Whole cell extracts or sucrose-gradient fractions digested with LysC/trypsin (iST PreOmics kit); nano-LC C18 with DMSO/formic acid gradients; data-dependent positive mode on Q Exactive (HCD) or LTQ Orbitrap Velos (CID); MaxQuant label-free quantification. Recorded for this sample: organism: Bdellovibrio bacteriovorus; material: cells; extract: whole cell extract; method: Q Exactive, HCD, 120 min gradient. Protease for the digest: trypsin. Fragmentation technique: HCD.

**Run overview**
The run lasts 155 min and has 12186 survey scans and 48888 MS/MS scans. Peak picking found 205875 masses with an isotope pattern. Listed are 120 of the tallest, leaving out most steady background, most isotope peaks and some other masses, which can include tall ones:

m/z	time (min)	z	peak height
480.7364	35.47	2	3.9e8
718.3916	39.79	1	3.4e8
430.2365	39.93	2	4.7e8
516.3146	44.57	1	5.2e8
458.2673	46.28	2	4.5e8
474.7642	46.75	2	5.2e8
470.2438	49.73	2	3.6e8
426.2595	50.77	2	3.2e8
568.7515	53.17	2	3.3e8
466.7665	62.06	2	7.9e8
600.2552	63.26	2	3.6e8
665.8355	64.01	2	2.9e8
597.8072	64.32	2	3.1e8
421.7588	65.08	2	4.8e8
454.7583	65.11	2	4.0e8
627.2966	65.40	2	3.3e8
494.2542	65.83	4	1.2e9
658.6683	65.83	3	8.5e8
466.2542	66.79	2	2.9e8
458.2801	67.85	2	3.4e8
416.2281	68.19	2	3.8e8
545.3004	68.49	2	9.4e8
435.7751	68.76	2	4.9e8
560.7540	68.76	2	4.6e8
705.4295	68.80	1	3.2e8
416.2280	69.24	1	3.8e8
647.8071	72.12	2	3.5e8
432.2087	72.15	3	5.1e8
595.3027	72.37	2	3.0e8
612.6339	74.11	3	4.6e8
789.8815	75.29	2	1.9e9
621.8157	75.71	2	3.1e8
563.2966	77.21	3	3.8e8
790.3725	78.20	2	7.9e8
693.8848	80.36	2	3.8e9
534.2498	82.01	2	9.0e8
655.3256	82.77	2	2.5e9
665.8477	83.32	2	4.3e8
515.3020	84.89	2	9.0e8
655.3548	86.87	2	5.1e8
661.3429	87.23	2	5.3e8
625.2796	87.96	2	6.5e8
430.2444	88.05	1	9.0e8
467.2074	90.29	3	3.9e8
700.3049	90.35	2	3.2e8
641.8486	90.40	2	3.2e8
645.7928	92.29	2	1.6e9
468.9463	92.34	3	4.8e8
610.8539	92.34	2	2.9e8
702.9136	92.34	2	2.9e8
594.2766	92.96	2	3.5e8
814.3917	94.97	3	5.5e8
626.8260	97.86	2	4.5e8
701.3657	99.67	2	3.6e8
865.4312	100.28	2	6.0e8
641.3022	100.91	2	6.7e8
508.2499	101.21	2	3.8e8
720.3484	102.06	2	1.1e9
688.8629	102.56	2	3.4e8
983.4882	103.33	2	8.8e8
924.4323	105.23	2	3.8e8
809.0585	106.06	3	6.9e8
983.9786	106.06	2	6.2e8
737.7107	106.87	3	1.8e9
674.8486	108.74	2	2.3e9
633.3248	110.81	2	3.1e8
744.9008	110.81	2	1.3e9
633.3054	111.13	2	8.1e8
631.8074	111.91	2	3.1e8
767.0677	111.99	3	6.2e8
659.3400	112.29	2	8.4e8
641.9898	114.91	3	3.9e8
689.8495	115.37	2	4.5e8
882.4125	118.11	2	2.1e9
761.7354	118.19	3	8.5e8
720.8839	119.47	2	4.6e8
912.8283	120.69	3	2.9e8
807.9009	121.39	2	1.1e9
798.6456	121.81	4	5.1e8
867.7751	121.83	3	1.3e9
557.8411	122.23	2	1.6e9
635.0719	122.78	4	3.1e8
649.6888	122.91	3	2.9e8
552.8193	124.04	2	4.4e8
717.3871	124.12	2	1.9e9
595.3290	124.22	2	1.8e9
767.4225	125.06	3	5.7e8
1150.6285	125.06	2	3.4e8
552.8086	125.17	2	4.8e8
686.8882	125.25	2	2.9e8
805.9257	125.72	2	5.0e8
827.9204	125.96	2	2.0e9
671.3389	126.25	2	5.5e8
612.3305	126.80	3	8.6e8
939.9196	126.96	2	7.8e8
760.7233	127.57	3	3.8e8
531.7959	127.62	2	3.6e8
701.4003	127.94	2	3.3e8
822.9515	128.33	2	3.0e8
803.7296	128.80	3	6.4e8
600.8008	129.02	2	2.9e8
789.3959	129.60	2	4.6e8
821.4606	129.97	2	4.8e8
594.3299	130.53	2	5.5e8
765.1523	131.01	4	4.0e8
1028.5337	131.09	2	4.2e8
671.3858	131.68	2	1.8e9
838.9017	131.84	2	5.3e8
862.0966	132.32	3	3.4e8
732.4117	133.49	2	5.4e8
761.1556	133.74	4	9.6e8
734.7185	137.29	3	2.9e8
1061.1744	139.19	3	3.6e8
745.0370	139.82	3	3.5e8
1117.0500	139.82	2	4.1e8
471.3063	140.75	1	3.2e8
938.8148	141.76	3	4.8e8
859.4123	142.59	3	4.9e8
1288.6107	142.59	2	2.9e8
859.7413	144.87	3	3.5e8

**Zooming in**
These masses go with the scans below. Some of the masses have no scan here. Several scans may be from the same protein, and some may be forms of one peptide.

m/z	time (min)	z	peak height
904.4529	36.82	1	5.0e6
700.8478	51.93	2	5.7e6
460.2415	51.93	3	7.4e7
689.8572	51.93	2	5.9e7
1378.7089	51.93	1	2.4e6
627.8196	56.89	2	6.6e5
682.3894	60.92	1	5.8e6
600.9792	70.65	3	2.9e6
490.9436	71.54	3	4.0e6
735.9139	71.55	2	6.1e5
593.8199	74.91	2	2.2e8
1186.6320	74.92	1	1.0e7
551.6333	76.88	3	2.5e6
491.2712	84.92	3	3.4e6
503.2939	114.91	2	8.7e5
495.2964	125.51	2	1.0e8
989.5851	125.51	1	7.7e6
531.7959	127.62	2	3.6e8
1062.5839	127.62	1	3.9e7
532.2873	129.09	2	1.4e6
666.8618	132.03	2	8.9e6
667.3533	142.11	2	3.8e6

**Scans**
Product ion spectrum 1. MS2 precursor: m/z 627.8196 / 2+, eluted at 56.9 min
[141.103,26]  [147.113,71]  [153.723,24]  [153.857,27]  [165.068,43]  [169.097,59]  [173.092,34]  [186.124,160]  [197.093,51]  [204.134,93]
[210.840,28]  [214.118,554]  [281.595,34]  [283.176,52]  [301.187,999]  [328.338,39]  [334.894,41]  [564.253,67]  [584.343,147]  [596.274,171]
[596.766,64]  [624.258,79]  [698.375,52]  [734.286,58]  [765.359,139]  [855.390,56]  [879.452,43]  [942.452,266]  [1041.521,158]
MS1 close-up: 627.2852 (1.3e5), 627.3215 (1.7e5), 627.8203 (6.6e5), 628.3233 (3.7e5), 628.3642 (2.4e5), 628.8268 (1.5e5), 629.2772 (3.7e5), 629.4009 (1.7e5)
Peptide: VNVDENPSVPGK (confidence 0.99)
From: Thioredoxin (B9G79_06925, A0A1Z3N778)
Peaks accounted for: 147.11: y1; 204.13: y2; 301.19: y3; 584.34: y6; 698.38: y7; 942.45: y9; 1041.52: y10; 214.12: b2; 855.39: b8; 283.18: y3-18; 197.09: b2-17; 186.12: a2

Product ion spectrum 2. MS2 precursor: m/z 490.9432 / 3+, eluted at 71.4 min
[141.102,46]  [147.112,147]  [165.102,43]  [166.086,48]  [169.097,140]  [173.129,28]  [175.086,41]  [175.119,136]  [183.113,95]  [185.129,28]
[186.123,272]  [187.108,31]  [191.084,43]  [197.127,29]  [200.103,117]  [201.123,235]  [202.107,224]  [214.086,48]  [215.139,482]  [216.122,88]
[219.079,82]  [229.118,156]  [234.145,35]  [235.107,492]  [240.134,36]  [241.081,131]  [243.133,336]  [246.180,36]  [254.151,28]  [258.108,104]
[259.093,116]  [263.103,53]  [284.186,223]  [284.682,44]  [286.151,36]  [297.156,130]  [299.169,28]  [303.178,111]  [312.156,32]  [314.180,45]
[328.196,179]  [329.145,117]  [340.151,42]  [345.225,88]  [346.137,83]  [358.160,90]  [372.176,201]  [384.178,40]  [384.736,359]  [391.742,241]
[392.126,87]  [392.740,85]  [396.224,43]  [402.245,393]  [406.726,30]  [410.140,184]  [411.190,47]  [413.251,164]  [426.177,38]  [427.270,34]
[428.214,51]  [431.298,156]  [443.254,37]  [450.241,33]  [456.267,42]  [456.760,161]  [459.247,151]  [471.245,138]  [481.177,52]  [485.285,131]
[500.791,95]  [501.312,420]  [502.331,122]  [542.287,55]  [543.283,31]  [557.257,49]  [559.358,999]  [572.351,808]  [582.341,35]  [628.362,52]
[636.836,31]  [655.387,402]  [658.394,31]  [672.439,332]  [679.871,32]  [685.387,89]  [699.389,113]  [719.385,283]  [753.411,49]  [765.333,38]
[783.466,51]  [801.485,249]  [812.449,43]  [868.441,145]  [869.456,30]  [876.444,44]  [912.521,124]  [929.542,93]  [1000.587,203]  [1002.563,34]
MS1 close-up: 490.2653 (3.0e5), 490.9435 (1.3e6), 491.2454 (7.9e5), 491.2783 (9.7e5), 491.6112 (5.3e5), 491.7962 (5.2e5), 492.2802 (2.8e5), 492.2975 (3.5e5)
Peptide: LEEVAQELGQKVK (confidence 0.99)
From: a variant or close relative of Thioredoxin (B9G79_06925, A0A1Z3N778)
Peaks accounted for: 147.11: y1; 246.18: y2; 502.33: y4; 559.36: y5; 672.44: y6; 801.49: y7; 929.54: y8; 1000.59: y9; 500.79: y9^2+; 243.13: b2; 372.18: b3; 471.25: b4; 542.29: b5; 783.47: y7-18; 392.74: y7-17^2+; 912.52: y8-17; 456.27: y8-18^2+; 456.76: y8-17^2+; 215.14: a2; 299.17: internal-VAQ; 314.18: internal-GQK; 329.15: internal-AQE; 340.15: internal-EEV-18; 358.16: internal-EEV; 413.25: internal-GQKV; 428.21: internal-EVAQ
Likely interfering peptide: DFM(ox)AVVQR, 2+, precursor 491.25. Ions: 175.12: y1; 263.10: b2; 303.18: y2; 402.25: y3; 410.14: b3; 481.18: b4; 501.31: y4; 572.35: y5; 719.39: y6

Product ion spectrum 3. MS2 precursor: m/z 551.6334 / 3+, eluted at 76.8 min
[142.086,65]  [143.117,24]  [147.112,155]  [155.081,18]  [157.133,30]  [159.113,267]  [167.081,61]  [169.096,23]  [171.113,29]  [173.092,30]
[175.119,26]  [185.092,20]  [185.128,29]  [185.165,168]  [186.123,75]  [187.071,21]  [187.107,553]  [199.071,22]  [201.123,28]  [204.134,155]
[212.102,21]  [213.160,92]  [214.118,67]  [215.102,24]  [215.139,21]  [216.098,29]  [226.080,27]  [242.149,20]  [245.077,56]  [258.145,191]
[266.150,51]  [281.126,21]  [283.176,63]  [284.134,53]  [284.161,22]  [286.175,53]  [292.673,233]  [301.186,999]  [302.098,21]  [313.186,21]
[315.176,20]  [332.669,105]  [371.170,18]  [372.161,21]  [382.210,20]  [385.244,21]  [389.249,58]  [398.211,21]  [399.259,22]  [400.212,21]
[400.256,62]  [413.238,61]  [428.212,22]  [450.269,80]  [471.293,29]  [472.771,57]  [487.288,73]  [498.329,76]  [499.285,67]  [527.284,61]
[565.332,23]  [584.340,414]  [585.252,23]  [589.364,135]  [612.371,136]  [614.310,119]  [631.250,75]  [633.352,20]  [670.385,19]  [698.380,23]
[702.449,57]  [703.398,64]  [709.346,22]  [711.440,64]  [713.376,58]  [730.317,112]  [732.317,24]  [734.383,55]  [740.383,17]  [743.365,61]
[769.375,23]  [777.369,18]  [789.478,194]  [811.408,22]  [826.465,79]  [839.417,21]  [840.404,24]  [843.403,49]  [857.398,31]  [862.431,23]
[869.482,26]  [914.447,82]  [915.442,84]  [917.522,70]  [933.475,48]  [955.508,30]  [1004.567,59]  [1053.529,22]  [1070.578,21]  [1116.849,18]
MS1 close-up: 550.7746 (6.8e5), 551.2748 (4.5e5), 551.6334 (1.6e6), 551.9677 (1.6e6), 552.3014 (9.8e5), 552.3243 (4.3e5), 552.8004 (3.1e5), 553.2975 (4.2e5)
Compared with scan 1, this peptide measures about 398.25 Da heavier. The peaks in common include scan 1's y1, y2, y3, y6 and y7. Moved by the same mass: that scan's b2 to 612.37 (b5 here).
Peptide: IVK(cm)VNVDENPSVPGK (confidence 0.75)
From: Thioredoxin (B9G79_06925, A0A1Z3N778), if the peptide is right
Peaks accounted for: 147.11: y1; 204.13: y2; 301.19: y3; 400.26: y4; 487.29: y5; 584.34: y6; 292.67: y6^2+; 698.38: y7; 213.16: b2; 399.26: b3; 498.33: b4; 612.37: b5; 711.44: b6; 826.47: b7; 955.51: b8; 186.12: y2-18; 187.11: y2-17; 283.18: y3-18; 284.16: y3-17; 185.17: a2; 155.08: internal-PG; 167.08: internal-PS-18; 185.09: internal-PS; 212.10: internal-NP; 214.12: internal-VN; 215.10: internal-VD; 245.08: internal-DE; 286.18: internal-VK(cm); 313.19: internal-VNV; 385.24: internal-VK(cm)V; 428.21: internal-VNVD; 499.29: internal-VK(cm)VN

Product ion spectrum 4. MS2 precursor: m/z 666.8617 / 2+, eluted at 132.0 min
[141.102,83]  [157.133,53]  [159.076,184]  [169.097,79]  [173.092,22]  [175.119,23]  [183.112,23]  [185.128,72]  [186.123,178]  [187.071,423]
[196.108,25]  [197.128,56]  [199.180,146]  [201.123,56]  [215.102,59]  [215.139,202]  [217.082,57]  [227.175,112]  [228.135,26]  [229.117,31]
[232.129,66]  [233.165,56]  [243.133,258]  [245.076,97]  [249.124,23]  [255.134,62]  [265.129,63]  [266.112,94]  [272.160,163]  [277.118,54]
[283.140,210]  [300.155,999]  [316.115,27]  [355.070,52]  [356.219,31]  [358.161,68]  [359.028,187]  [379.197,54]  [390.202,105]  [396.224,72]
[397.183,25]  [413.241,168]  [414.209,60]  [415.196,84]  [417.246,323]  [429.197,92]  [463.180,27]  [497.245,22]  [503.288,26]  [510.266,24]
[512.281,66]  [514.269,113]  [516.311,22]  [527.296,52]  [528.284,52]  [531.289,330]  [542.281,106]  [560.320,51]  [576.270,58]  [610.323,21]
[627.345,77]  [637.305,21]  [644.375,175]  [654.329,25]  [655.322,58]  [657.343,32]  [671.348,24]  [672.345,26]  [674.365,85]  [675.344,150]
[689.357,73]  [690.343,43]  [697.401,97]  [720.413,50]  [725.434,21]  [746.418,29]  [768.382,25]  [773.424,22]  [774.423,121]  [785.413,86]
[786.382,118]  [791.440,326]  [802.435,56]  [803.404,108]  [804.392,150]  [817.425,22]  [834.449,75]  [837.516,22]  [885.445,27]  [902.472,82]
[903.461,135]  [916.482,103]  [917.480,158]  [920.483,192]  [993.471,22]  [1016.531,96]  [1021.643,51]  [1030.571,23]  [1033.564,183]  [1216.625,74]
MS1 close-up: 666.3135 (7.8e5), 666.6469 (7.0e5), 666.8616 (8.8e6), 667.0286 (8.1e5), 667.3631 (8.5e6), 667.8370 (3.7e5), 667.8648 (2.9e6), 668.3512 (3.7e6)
Peptide: DAILEFLNK(cam)NV (confidence 0.90)
From: Thioredoxin (B9G79_06925, A0A1Z3N778)
Peaks accounted for: 232.13: y2; 417.25: y3; 531.29: y4; 644.38: y5; 791.44: y6; 396.22: y6^2+; 920.48: y7; 1033.56: y8; 187.07: b2; 300.16: b3; 413.24: b4; 542.28: b5; 689.36: b6; 802.44: b7; 916.48: b8; 215.10: y2-17; 627.35: y5-17; 774.42: y6-17; 902.47: y7-18; 903.46: y7-17; 1016.53: y8-17; 159.08: a2; 272.16: a3; 157.13: internal-AI-28; 185.13: internal-AI; 199.18: internal-IL-28; 215.14: internal-LE-28; 227.18: internal-IL; 228.14: internal-LN; 243.13: internal-LE; 249.12: internal-EF-28; 277.12: internal-EF; 356.22: internal-ILE; 390.20: internal-LEF; 414.21: internal-NK(cam)N; 503.29: internal-ILEF; 527.30: internal-LNK(cam)N; 560.32: internal-FLNK(cam)

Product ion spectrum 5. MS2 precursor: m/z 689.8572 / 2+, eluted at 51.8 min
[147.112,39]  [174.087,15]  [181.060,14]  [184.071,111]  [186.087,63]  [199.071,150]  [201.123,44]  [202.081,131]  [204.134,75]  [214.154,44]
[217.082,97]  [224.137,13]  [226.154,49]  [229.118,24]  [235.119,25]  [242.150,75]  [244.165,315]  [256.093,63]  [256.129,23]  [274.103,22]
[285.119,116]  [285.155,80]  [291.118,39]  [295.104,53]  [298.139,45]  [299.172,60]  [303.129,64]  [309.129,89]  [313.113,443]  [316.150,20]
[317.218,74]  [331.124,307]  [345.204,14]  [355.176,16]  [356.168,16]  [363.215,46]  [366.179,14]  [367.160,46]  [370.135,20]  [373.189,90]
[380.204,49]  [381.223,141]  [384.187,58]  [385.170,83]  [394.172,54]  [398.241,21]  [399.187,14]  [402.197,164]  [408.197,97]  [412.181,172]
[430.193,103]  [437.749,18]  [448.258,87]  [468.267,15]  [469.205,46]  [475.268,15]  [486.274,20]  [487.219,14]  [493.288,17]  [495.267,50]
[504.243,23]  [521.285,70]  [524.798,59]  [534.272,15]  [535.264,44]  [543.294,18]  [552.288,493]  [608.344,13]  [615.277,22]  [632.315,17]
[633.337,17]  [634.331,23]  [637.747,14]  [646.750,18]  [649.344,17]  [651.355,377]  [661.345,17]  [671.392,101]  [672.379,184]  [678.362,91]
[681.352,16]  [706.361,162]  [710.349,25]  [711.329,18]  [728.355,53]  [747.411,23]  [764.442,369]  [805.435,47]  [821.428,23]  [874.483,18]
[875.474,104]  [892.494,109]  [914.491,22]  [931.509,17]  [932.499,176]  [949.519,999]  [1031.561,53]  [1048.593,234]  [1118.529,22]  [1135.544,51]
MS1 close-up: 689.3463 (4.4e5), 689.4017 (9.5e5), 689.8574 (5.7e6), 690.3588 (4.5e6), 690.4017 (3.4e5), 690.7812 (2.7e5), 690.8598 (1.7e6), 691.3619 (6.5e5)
Peptide: GGSEVGQLVGNHPK (confidence 0.99)
From: Thioredoxin (B9G79_06925, A0A1Z3N778)
Peaks accounted for: 147.11: y1; 244.17: y2; 381.22: y3; 495.27: y4; 552.29: y5; 651.36: y6; 764.44: y7; 892.49: y8; 949.52: y9; 475.27: y9^2+; 1048.59: y10; 524.80: y10^2+; 661.35: y13^2+; 202.08: b3; 331.12: b4; 430.19: b5; 487.22: b6; 615.28: b7; 728.36: b8; 1135.54: b12; 226.15: y2-18; 363.22: y3-18; 535.26: y5-17; 634.33: y6-17; 747.41: y7-17; 875.47: y8-17; 932.50: y9-17; 1031.56: y10-17; 184.07: b3-18; 313.11: b4-18; 412.18: b5-18; 469.21: b6-18; 710.35: b8-18; 711.33: b8-17; 1118.53: b12-17; 174.09: a3; 303.13: a4; 402.20: a5; 186.09: internal-GQ; 199.07: internal-SE-18; 201.12: internal-EV-28; 214.15: internal-QL-28; 217.08: internal-SE; 229.12: internal-EV; 235.12: internal-HP; 242.15: internal-QL; 256.09: internal-GSE-18; 274.10: internal-GSE; 285.16: internal-VGQ; 298.14: internal-SEV-18; 299.17: internal-GQL; 309.13: internal-GNH; 316.15: internal-SEV; 398.24: internal-VGQL; 408.20: internal-VGNH

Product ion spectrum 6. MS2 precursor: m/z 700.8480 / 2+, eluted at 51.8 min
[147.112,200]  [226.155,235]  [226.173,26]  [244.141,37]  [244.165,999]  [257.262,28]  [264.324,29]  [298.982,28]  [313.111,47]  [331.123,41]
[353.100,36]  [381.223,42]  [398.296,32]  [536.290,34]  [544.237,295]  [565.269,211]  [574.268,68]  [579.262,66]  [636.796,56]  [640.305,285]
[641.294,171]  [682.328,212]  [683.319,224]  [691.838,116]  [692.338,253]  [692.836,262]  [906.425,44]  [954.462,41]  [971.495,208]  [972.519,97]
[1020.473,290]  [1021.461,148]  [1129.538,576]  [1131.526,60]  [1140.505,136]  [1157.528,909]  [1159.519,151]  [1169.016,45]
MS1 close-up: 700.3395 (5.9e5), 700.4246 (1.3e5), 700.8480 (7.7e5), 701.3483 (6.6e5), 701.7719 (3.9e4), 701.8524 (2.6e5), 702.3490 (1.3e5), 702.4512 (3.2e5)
Peptide: no reliable match

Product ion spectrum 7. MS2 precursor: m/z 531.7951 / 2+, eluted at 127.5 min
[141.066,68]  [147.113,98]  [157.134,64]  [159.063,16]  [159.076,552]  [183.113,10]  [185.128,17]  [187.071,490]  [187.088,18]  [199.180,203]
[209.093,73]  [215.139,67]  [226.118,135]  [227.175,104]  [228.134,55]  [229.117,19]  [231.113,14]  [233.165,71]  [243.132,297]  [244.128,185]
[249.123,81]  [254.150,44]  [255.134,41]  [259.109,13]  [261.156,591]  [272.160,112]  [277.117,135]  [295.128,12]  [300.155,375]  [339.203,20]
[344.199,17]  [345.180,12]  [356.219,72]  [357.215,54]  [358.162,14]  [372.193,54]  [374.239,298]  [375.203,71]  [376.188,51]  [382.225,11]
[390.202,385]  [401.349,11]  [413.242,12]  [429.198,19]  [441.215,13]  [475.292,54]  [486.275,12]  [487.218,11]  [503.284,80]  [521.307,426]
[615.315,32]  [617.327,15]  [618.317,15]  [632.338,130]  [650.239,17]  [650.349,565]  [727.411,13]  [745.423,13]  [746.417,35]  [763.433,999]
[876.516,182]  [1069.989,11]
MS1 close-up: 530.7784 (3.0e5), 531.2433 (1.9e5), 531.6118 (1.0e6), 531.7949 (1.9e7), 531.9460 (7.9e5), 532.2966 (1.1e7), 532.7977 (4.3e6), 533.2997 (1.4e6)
Relative to scan 4, the neutral mass is about 270.13 Da lighter. Recurring here: that scan's b2, b3 and b4. Moved by the same mass: that scan's y3 to 147.11 (y1 here), y4 to 261.16 (y2 here), y5 to 374.24 (y3 here), y6 to 521.31 (y4 here), y7 to 650.35 (y5 here).
Peptide: DAILEFLNK (confidence 0.99)
From: Thioredoxin (B9G79_06925, A0A1Z3N778)
Peaks accounted for: 147.11: y1; 261.16: y2; 374.24: y3; 521.31: y4; 650.35: y5; 763.43: y6; 382.23: y6^2+; 876.52: y7; 187.07: b2; 300.16: b3; 413.24: b4; 244.13: y2-17; 357.22: y3-17; 632.34: y5-18; 745.42: y6-18; 159.08: a2; 272.16: a3; 157.13: internal-AI-28; 185.13: internal-AI; 199.18: internal-IL-28; 215.14: internal-LE-28; 227.18: internal-IL; 228.13: internal-LN; 243.13: internal-LE; 249.12: internal-EF-28; 259.11: internal-EF-18; 277.12: internal-EF; 356.22: internal-ILE; 372.19: internal-LEF-18; 375.20: internal-FLN; 390.20: internal-LEF; 503.28: internal-ILEF

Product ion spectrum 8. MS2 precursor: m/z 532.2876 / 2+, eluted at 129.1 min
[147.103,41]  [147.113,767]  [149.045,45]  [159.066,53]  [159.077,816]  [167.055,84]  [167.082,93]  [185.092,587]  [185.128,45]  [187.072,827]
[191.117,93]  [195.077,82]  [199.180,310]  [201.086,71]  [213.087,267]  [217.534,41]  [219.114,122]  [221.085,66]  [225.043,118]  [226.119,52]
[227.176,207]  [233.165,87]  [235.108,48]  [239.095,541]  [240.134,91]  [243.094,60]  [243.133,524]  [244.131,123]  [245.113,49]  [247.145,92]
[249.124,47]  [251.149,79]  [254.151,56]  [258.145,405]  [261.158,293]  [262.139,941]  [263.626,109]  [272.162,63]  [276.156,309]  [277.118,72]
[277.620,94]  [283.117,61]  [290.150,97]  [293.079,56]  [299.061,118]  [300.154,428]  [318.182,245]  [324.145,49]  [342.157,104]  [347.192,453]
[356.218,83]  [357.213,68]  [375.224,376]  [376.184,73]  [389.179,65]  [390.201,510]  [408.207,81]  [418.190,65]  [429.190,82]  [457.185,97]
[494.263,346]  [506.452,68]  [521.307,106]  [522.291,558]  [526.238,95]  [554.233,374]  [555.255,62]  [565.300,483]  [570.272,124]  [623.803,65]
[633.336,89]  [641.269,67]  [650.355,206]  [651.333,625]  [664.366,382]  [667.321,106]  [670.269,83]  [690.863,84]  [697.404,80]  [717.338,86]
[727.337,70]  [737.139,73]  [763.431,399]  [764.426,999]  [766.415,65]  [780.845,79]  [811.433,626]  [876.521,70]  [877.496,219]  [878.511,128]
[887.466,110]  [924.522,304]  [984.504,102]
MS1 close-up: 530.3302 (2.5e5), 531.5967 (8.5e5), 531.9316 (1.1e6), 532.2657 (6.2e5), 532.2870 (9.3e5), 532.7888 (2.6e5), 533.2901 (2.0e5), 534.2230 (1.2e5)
Relative to scan 7, the neutral mass is about 0.98 Da heavier. Recurring here: scan 7's b2, b3 and y1. Shifted by that mass: scan 7's y2 to 262.14, y3 to 375.22, y4 to 522.29, y5 to 651.33, y6 to 764.43.
Peptide: DAILEFLN(deam)K (confidence 0.99)
From: Thioredoxin (B9G79_06925, A0A1Z3N778)
Peaks accounted for: 147.11: y1; 262.14: y2; 375.22: y3; 522.29: y4; 651.33: y5; 764.43: y6; 877.50: y7; 187.07: b2; 300.15: b3; 244.13: y2-18; 245.11: y2-17; 357.21: y3-18; 159.08: a2; 272.16: a3; 356.22: internal-ILE; 376.18: internal-FLN(deam); 390.20: internal-LEF

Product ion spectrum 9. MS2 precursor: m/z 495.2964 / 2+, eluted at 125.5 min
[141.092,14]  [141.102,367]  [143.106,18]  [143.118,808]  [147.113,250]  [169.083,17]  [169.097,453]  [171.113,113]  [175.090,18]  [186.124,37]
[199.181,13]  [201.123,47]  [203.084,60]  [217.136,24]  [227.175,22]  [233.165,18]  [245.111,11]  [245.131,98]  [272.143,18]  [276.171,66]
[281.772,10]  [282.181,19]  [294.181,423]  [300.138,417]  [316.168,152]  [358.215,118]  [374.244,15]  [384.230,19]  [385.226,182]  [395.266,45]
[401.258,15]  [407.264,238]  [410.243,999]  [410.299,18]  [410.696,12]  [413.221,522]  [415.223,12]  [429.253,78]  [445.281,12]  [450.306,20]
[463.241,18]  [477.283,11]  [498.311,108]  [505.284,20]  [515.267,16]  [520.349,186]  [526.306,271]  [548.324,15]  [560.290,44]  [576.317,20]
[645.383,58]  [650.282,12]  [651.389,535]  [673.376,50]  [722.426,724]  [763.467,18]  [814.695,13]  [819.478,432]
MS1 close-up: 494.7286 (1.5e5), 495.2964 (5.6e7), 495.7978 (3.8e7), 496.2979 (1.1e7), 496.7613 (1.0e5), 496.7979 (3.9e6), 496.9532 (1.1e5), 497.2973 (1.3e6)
Peptide: GIPAMLLFK (confidence 0.99)
From: Thioredoxin (B9G79_06925, A0A1Z3N778)
Peaks accounted for: 147.11: y1; 294.18: y2; 407.26: y3; 520.35: y4; 651.39: y5; 722.43: y6; 819.48: y7; 410.24: y7^2+; 171.11: b2; 276.17: y2-18; 143.12: a2; 141.10: internal-PA-28; 169.10: internal-PA; 175.09: internal-AM-28; 199.18: internal-LL-28; 203.08: internal-AM; 217.14: internal-ML-28; 227.18: internal-LL; 245.13: internal-ML; 282.18: internal-IPA; 300.14: internal-PAM; 316.17: internal-AML; 358.22: internal-MLL; 374.24: internal-LLF; 413.22: internal-IPAM; 429.25: internal-AMLL; 505.28: internal-MLLF; 526.31: internal-PAMLL; 673.38: internal-PAMLLF

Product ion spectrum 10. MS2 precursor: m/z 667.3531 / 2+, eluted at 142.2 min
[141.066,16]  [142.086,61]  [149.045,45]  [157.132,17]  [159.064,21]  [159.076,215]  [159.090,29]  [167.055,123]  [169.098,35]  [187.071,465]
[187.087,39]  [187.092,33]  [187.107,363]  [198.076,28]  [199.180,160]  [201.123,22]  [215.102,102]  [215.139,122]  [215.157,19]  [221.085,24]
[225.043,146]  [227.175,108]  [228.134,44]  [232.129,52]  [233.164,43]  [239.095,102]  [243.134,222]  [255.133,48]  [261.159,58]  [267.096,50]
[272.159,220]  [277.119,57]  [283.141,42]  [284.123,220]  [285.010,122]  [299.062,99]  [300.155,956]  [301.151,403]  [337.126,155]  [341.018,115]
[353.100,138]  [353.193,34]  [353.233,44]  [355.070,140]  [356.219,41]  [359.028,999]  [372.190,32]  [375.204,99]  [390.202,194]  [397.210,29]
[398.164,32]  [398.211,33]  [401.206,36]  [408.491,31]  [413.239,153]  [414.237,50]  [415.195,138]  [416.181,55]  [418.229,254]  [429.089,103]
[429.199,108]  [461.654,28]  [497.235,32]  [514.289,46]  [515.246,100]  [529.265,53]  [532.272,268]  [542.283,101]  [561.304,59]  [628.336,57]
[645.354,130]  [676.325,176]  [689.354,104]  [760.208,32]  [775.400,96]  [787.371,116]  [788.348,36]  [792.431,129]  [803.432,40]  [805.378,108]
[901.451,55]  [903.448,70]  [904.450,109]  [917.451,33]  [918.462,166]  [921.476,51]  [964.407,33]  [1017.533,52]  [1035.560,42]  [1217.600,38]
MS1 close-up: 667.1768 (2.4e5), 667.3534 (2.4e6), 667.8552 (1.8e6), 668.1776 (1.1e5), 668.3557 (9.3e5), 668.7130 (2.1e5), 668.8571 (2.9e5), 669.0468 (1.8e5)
Relative to scan 4, the neutral mass is about 0.98 Da heavier. Recurring here: scan 4's b2, b3, b4, b5, b6 and y2. Moved by the same mass: that scan's y3 to 418.23, y4 to 532.27, y5 to 645.35, y6 to 792.43, y7 to 921.48.
Peptide: DAILEFLNK(cm)NV (confidence 0.75)
From: Thioredoxin (B9G79_06925, A0A1Z3N778), if the peptide is right
Peaks accounted for: 232.13: y2; 418.23: y3; 532.27: y4; 645.35: y5; 792.43: y6; 921.48: y7; 187.07: b2; 300.16: b3; 413.24: b4; 542.28: b5; 689.35: b6; 215.10: y2-17; 401.21: y3-17; 515.25: y4-17; 628.34: y5-17; 775.40: y6-17; 903.45: y7-18; 904.45: y7-17; 1017.53: y8-17; 159.08: a2; 272.16: a3; 514.29: a5; 356.22: internal-ILE; 372.19: internal-LEF-18; 375.20: internal-FLN; 390.20: internal-LEF; 414.24: internal-LNK(cm); 415.20: internal-NK(cm)N; 561.30: internal-FLNK(cm)

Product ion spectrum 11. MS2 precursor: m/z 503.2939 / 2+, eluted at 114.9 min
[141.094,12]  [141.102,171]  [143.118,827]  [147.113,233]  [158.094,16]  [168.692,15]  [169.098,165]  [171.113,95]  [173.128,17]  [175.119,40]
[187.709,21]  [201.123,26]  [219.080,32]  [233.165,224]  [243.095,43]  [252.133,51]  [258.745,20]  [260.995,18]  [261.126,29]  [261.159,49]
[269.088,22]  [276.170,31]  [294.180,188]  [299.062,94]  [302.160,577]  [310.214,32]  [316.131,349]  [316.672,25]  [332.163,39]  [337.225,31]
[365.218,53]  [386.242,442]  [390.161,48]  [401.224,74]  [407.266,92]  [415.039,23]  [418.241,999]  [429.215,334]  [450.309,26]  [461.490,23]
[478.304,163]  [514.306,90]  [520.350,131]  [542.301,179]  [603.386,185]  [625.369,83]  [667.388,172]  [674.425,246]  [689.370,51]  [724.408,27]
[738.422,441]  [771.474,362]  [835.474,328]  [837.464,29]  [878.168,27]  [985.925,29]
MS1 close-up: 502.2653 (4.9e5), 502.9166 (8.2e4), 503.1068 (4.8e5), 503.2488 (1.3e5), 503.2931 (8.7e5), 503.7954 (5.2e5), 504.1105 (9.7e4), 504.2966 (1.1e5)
Compared with scan 9, this peptide measures about 16.00 Da heavier. The peaks in common include scan 9's b2, y1, y2, y3 and y4. Moved by the same mass, divided by the ion's charge: that scan's y5 to 667.39, y6 to 738.42, y7 to 835.47, y7^2+ to 418.24.
Peptide: GIPAM(ox)LLFK (confidence 0.99)
From: Thioredoxin (B9G79_06925, A0A1Z3N778)
Peaks accounted for: 147.11: y1; 294.18: y2; 407.27: y3; 520.35: y4; 667.39: y5; 738.42: y6; 835.47: y7; 418.24: y7^2+; 171.11: b2; 276.17: y2-18; 603.39: y5-64; 674.43: y6-64; 771.47: y7-64; 386.24: y7-64^2+; 143.12: a2; 141.10: internal-PA-28; 169.10: internal-PA; 219.08: internal-AM(ox); 233.17: internal-LF-28; 261.13: internal-M(ox)L; 261.16: internal-LF; 316.13: internal-PAM(ox); 332.16: internal-AM(ox)L; 429.22: internal-IPAM(ox); 542.30: internal-PAM(ox)LL; 689.37: internal-PAM(ox)LLF

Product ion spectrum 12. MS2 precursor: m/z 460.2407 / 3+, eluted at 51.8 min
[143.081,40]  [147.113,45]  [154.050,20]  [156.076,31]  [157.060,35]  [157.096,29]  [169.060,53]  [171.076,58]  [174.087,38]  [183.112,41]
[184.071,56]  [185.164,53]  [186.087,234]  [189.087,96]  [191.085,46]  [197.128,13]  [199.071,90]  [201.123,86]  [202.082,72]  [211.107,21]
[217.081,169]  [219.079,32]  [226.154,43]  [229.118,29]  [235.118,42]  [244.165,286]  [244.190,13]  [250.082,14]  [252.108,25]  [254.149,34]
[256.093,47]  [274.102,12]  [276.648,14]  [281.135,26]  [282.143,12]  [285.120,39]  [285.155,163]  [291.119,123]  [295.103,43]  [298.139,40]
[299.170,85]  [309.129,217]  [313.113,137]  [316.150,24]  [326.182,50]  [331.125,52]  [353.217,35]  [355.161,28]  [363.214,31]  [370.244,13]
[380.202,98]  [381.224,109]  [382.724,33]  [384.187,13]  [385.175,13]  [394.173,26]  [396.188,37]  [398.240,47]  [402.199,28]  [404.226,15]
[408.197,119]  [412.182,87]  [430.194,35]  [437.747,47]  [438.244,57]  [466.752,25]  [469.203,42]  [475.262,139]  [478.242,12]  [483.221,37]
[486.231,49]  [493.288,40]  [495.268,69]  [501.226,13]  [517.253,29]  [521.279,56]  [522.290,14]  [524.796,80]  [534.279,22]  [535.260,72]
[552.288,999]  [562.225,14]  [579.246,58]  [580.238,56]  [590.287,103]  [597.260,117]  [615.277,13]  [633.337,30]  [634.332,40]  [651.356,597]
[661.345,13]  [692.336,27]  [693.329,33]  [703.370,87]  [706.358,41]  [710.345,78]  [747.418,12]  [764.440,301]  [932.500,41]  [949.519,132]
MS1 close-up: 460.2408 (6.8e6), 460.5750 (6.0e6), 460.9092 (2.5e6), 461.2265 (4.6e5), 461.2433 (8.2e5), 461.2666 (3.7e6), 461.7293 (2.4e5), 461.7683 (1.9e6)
Same neutral mass as scan 5, in a different charge state and at about the same time. The peaks in common include scan 5's y4, y5, y6, y7, y9, y9^2+, y10^2+ and y13^2+.
Peptide: GGSEVGQLVGNHPK (confidence 0.99)
From: Thioredoxin (B9G79_06925, A0A1Z3N778)
Peaks accounted for: 147.11: y1; 244.17: y2; 381.22: y3; 495.27: y4; 552.29: y5; 276.65: y5^2+; 651.36: y6; 326.18: y6^2+; 764.44: y7; 382.72: y7^2+; 949.52: y9; 475.26: y9^2+; 524.80: y10^2+; 661.35: y13^2+; 202.08: b3; 331.13: b4; 430.19: b5; 615.28: b7; 226.15: y2-18; 363.21: y3-18; 478.24: y4-17; 535.26: y5-17; 634.33: y6-17; 747.42: y7-17; 438.24: y8-17^2+; 932.50: y9-17; 466.75: y9-17^2+; 184.07: b3-18; 313.11: b4-18; 412.18: b5-18; 469.20: b6-18; 597.26: b7-18; 710.35: b8-18; 174.09: a3; 402.20: a5; 157.10: internal-VG; 186.09: internal-GQ; 189.09: internal-SE-28; 199.07: internal-SE-18; 201.12: internal-EV-28; 211.11: internal-EV-18; 217.08: internal-SE; 229.12: internal-EV; 235.12: internal-HP; 252.11: internal-NH; 256.09: internal-GSE-18; 274.10: internal-GSE; 285.16: internal-VGQ; 298.14: internal-SEV-18; 299.17: internal-GQL; 309.13: internal-GNH; 316.15: internal-SEV; 398.24: internal-VGQL; 408.20: internal-VGNH

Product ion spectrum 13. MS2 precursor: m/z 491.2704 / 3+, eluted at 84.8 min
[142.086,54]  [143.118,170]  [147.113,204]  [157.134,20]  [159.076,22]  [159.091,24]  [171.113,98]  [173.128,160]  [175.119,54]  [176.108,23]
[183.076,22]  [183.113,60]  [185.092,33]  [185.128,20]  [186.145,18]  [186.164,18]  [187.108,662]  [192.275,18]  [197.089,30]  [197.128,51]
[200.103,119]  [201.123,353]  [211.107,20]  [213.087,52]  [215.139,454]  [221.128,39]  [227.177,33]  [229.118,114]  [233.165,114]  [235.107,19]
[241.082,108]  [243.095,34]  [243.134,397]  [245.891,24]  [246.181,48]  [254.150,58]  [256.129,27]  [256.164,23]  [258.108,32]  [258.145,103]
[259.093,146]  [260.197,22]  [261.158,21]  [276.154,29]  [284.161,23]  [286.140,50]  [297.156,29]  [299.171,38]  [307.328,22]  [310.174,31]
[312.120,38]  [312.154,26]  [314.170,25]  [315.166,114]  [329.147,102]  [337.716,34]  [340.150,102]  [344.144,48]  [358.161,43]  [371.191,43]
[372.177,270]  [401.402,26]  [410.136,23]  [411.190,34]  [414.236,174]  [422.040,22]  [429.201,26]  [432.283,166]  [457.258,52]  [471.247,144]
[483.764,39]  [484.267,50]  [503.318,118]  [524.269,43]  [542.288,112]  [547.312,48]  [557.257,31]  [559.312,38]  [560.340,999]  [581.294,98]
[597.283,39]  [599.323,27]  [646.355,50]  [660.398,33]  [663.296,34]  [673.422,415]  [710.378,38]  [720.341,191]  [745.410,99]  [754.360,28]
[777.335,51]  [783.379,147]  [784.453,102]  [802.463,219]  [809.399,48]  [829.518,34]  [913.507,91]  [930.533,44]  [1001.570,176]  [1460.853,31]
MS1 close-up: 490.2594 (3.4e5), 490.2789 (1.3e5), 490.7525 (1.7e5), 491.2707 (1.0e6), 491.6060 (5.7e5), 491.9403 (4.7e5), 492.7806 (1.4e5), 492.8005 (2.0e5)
Peptide: LEEVAQELGAK(cm)VK (confidence 0.75)
From: Thioredoxin (B9G79_06925, A0A1Z3N778), if the peptide is right
Peaks accounted for: 147.11: y1; 246.18: y2; 432.28: y3; 503.32: y4; 560.34: y5; 673.42: y6; 802.46: y7; 930.53: y8; 1001.57: y9; 243.13: b2; 372.18: b3; 471.25: b4; 542.29: b5; 784.45: y7-18; 913.51: y8-17; 457.26: y8-17^2+; 524.27: b5-18; 215.14: a2; 143.12: internal-VA-28; 171.11: internal-VA; 200.10: internal-AQ; 201.12: internal-EV-28; 211.11: internal-EV-18; 229.12: internal-EV; 241.08: internal-EE-18; 258.11: internal-QE; 258.15: internal-AK(cm); 259.09: internal-EE; 299.17: internal-VAQ; 315.17: internal-GAK(cm); 329.15: internal-AQE; 340.15: internal-EEV-18; 358.16: internal-EEV; 371.19: internal-QEL; 414.24: internal-GAK(cm)V; 429.20: internal-EEVA

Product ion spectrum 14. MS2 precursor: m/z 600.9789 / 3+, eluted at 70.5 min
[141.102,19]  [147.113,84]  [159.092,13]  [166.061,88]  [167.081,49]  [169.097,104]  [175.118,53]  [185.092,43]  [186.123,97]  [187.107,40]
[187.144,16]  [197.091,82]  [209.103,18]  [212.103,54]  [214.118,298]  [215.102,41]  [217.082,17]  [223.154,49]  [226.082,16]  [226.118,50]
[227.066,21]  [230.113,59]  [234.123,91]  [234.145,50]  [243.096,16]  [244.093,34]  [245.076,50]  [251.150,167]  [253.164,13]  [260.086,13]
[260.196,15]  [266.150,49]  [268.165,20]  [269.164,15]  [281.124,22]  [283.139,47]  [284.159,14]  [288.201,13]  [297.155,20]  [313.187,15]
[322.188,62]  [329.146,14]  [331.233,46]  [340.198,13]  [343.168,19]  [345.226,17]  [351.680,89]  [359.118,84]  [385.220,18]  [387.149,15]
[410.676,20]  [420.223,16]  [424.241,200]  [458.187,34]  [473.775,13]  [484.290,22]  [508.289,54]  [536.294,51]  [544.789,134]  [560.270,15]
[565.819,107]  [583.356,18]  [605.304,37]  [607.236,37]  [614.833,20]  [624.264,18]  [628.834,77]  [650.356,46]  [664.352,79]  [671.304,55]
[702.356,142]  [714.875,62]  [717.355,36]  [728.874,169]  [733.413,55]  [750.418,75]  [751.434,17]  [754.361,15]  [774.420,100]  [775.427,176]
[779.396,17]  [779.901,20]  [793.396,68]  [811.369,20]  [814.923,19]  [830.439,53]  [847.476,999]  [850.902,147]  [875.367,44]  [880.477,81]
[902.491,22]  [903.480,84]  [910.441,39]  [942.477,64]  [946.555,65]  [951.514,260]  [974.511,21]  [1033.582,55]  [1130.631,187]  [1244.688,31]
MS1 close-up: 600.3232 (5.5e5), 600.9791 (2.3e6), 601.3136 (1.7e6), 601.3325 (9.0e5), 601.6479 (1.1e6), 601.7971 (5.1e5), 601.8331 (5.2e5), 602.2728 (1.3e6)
Relative to scan 1, this peptide measures about 546.29 Da heavier. The peaks in common include that scan's b2. Moved by the same mass: that scan's y2 to 750.42 (y6 here), y3 to 847.48 (y7 here), y6 to 1130.63 (y10 here), y7 to 1244.69 (y11 here).
Peptide: VNVDENPSVPGK(cam)YGIR (confidence 0.75)
From: Thioredoxin (B9G79_06925, A0A1Z3N778), if the peptide is right
Peaks accounted for: 175.12: y1; 288.20: y2; 345.23: y3; 508.29: y4; 750.42: y6; 847.48: y7; 424.24: y7^2+; 946.56: y8; 473.78: y8^2+; 1033.58: y9; 1130.63: y10; 565.82: y10^2+; 1244.69: y11; 214.12: b2; 313.19: b3; 671.30: b6; 733.41: y6-17; 830.44: y7-17; 197.09: b2-17; 186.12: a2; 266.15: internal-PSV-18; 284.16: internal-PSV; 329.15: internal-NVD; 340.20: internal-PGK(cam); 359.12: internal-DEN; 458.19: internal-NVDE

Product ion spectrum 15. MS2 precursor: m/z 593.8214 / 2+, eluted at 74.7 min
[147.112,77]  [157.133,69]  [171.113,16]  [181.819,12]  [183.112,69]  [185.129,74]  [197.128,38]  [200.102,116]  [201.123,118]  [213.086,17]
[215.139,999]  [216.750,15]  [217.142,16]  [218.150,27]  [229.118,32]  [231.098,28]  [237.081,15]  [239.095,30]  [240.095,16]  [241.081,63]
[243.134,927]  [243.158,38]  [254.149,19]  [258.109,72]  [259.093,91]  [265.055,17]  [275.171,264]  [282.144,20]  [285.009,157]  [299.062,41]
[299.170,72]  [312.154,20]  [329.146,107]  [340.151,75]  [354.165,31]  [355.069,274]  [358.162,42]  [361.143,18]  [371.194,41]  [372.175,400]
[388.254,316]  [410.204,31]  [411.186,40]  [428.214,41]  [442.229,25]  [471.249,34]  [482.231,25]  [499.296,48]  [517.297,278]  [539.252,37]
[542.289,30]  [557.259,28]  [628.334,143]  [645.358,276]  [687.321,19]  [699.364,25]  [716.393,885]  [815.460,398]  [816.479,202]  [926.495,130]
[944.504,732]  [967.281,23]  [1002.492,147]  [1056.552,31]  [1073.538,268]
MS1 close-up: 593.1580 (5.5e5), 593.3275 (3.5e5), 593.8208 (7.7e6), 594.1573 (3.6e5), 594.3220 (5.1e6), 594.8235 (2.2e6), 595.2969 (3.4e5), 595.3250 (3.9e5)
Peptide: LEEVAQELGAK (confidence 0.99)
From: Thioredoxin (B9G79_06925, A0A1Z3N778)
Peaks accounted for: 147.11: y1; 218.15: y2; 275.17: y3; 388.25: y4; 517.30: y5; 645.36: y6; 716.39: y7; 815.46: y8; 944.50: y9; 1073.54: y10; 243.13: b2; 372.18: b3; 471.25: b4; 201.12: y2-17; 628.33: y6-17; 699.36: y7-17; 926.50: y9-18; 354.17: b3-18; 215.14: a2; 171.11: internal-VA; 200.10: internal-AQ; 229.12: internal-EV; 231.10: internal-EE-28; 241.08: internal-EE-18; 258.11: internal-QE; 259.09: internal-EE; 299.17: internal-VAQ; 329.15: internal-AQE; 340.15: internal-EEV-18; 358.16: internal-EEV; 371.19: internal-QEL; 428.21: internal-EVAQ; 442.23: internal-AQEL

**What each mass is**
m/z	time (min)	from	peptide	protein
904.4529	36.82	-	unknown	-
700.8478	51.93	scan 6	unknown	-
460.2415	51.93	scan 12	GGSEVGQLVGNHPK	Thioredoxin (A0A1Z3N778)
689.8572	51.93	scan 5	GGSEVGQLVGNHPK	Thioredoxin (A0A1Z3N778)
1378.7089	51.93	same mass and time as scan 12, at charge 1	GGSEVGQLVGNHPK	Thioredoxin (A0A1Z3N778)
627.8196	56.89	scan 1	VNVDENPSVPGK	Thioredoxin (A0A1Z3N778)
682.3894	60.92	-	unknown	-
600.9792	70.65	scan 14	VNVDENPSVPGK(cam)YGIR (uncertain)	Thioredoxin (A0A1Z3N778), if the peptide is right
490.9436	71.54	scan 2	LEEVAQELGQKVK	a variant or close relative of Thioredoxin (A0A1Z3N778)
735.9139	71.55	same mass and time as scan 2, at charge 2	LEEVAQELGQKVK	a variant or close relative of Thioredoxin (A0A1Z3N778)
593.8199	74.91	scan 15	LEEVAQELGAK	Thioredoxin (A0A1Z3N778)
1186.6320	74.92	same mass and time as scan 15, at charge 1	LEEVAQELGAK	Thioredoxin (A0A1Z3N778)
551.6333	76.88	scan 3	IVK(cm)VNVDENPSVPGK (uncertain)	Thioredoxin (A0A1Z3N778), if the peptide is right
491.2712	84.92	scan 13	LEEVAQELGAK(cm)VK (uncertain)	Thioredoxin (A0A1Z3N778), if the peptide is right
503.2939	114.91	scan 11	GIPAM(ox)LLFK	Thioredoxin (A0A1Z3N778)
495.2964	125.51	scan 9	GIPAMLLFK	Thioredoxin (A0A1Z3N778)
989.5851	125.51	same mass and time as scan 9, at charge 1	GIPAMLLFK	Thioredoxin (A0A1Z3N778)
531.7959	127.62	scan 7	DAILEFLNK	Thioredoxin (A0A1Z3N778)
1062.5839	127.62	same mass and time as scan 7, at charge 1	DAILEFLNK	Thioredoxin (A0A1Z3N778)
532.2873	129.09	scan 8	DAILEFLN(deam)K	Thioredoxin (A0A1Z3N778)
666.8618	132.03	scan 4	DAILEFLNK(cam)NV	Thioredoxin (A0A1Z3N778)
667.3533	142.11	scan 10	DAILEFLNK(cm)NV (uncertain)	Thioredoxin (A0A1Z3N778), if the peptide is right

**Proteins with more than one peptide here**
- Scans 1, 2, 4, 5, 7, 8, 9, 11, 12 and 15: 7 peptides of Thioredoxin (B9G79_06925, A0A1Z3N778) or of its close relatives. Scans 3, 10, 13 and 14 may belong here too.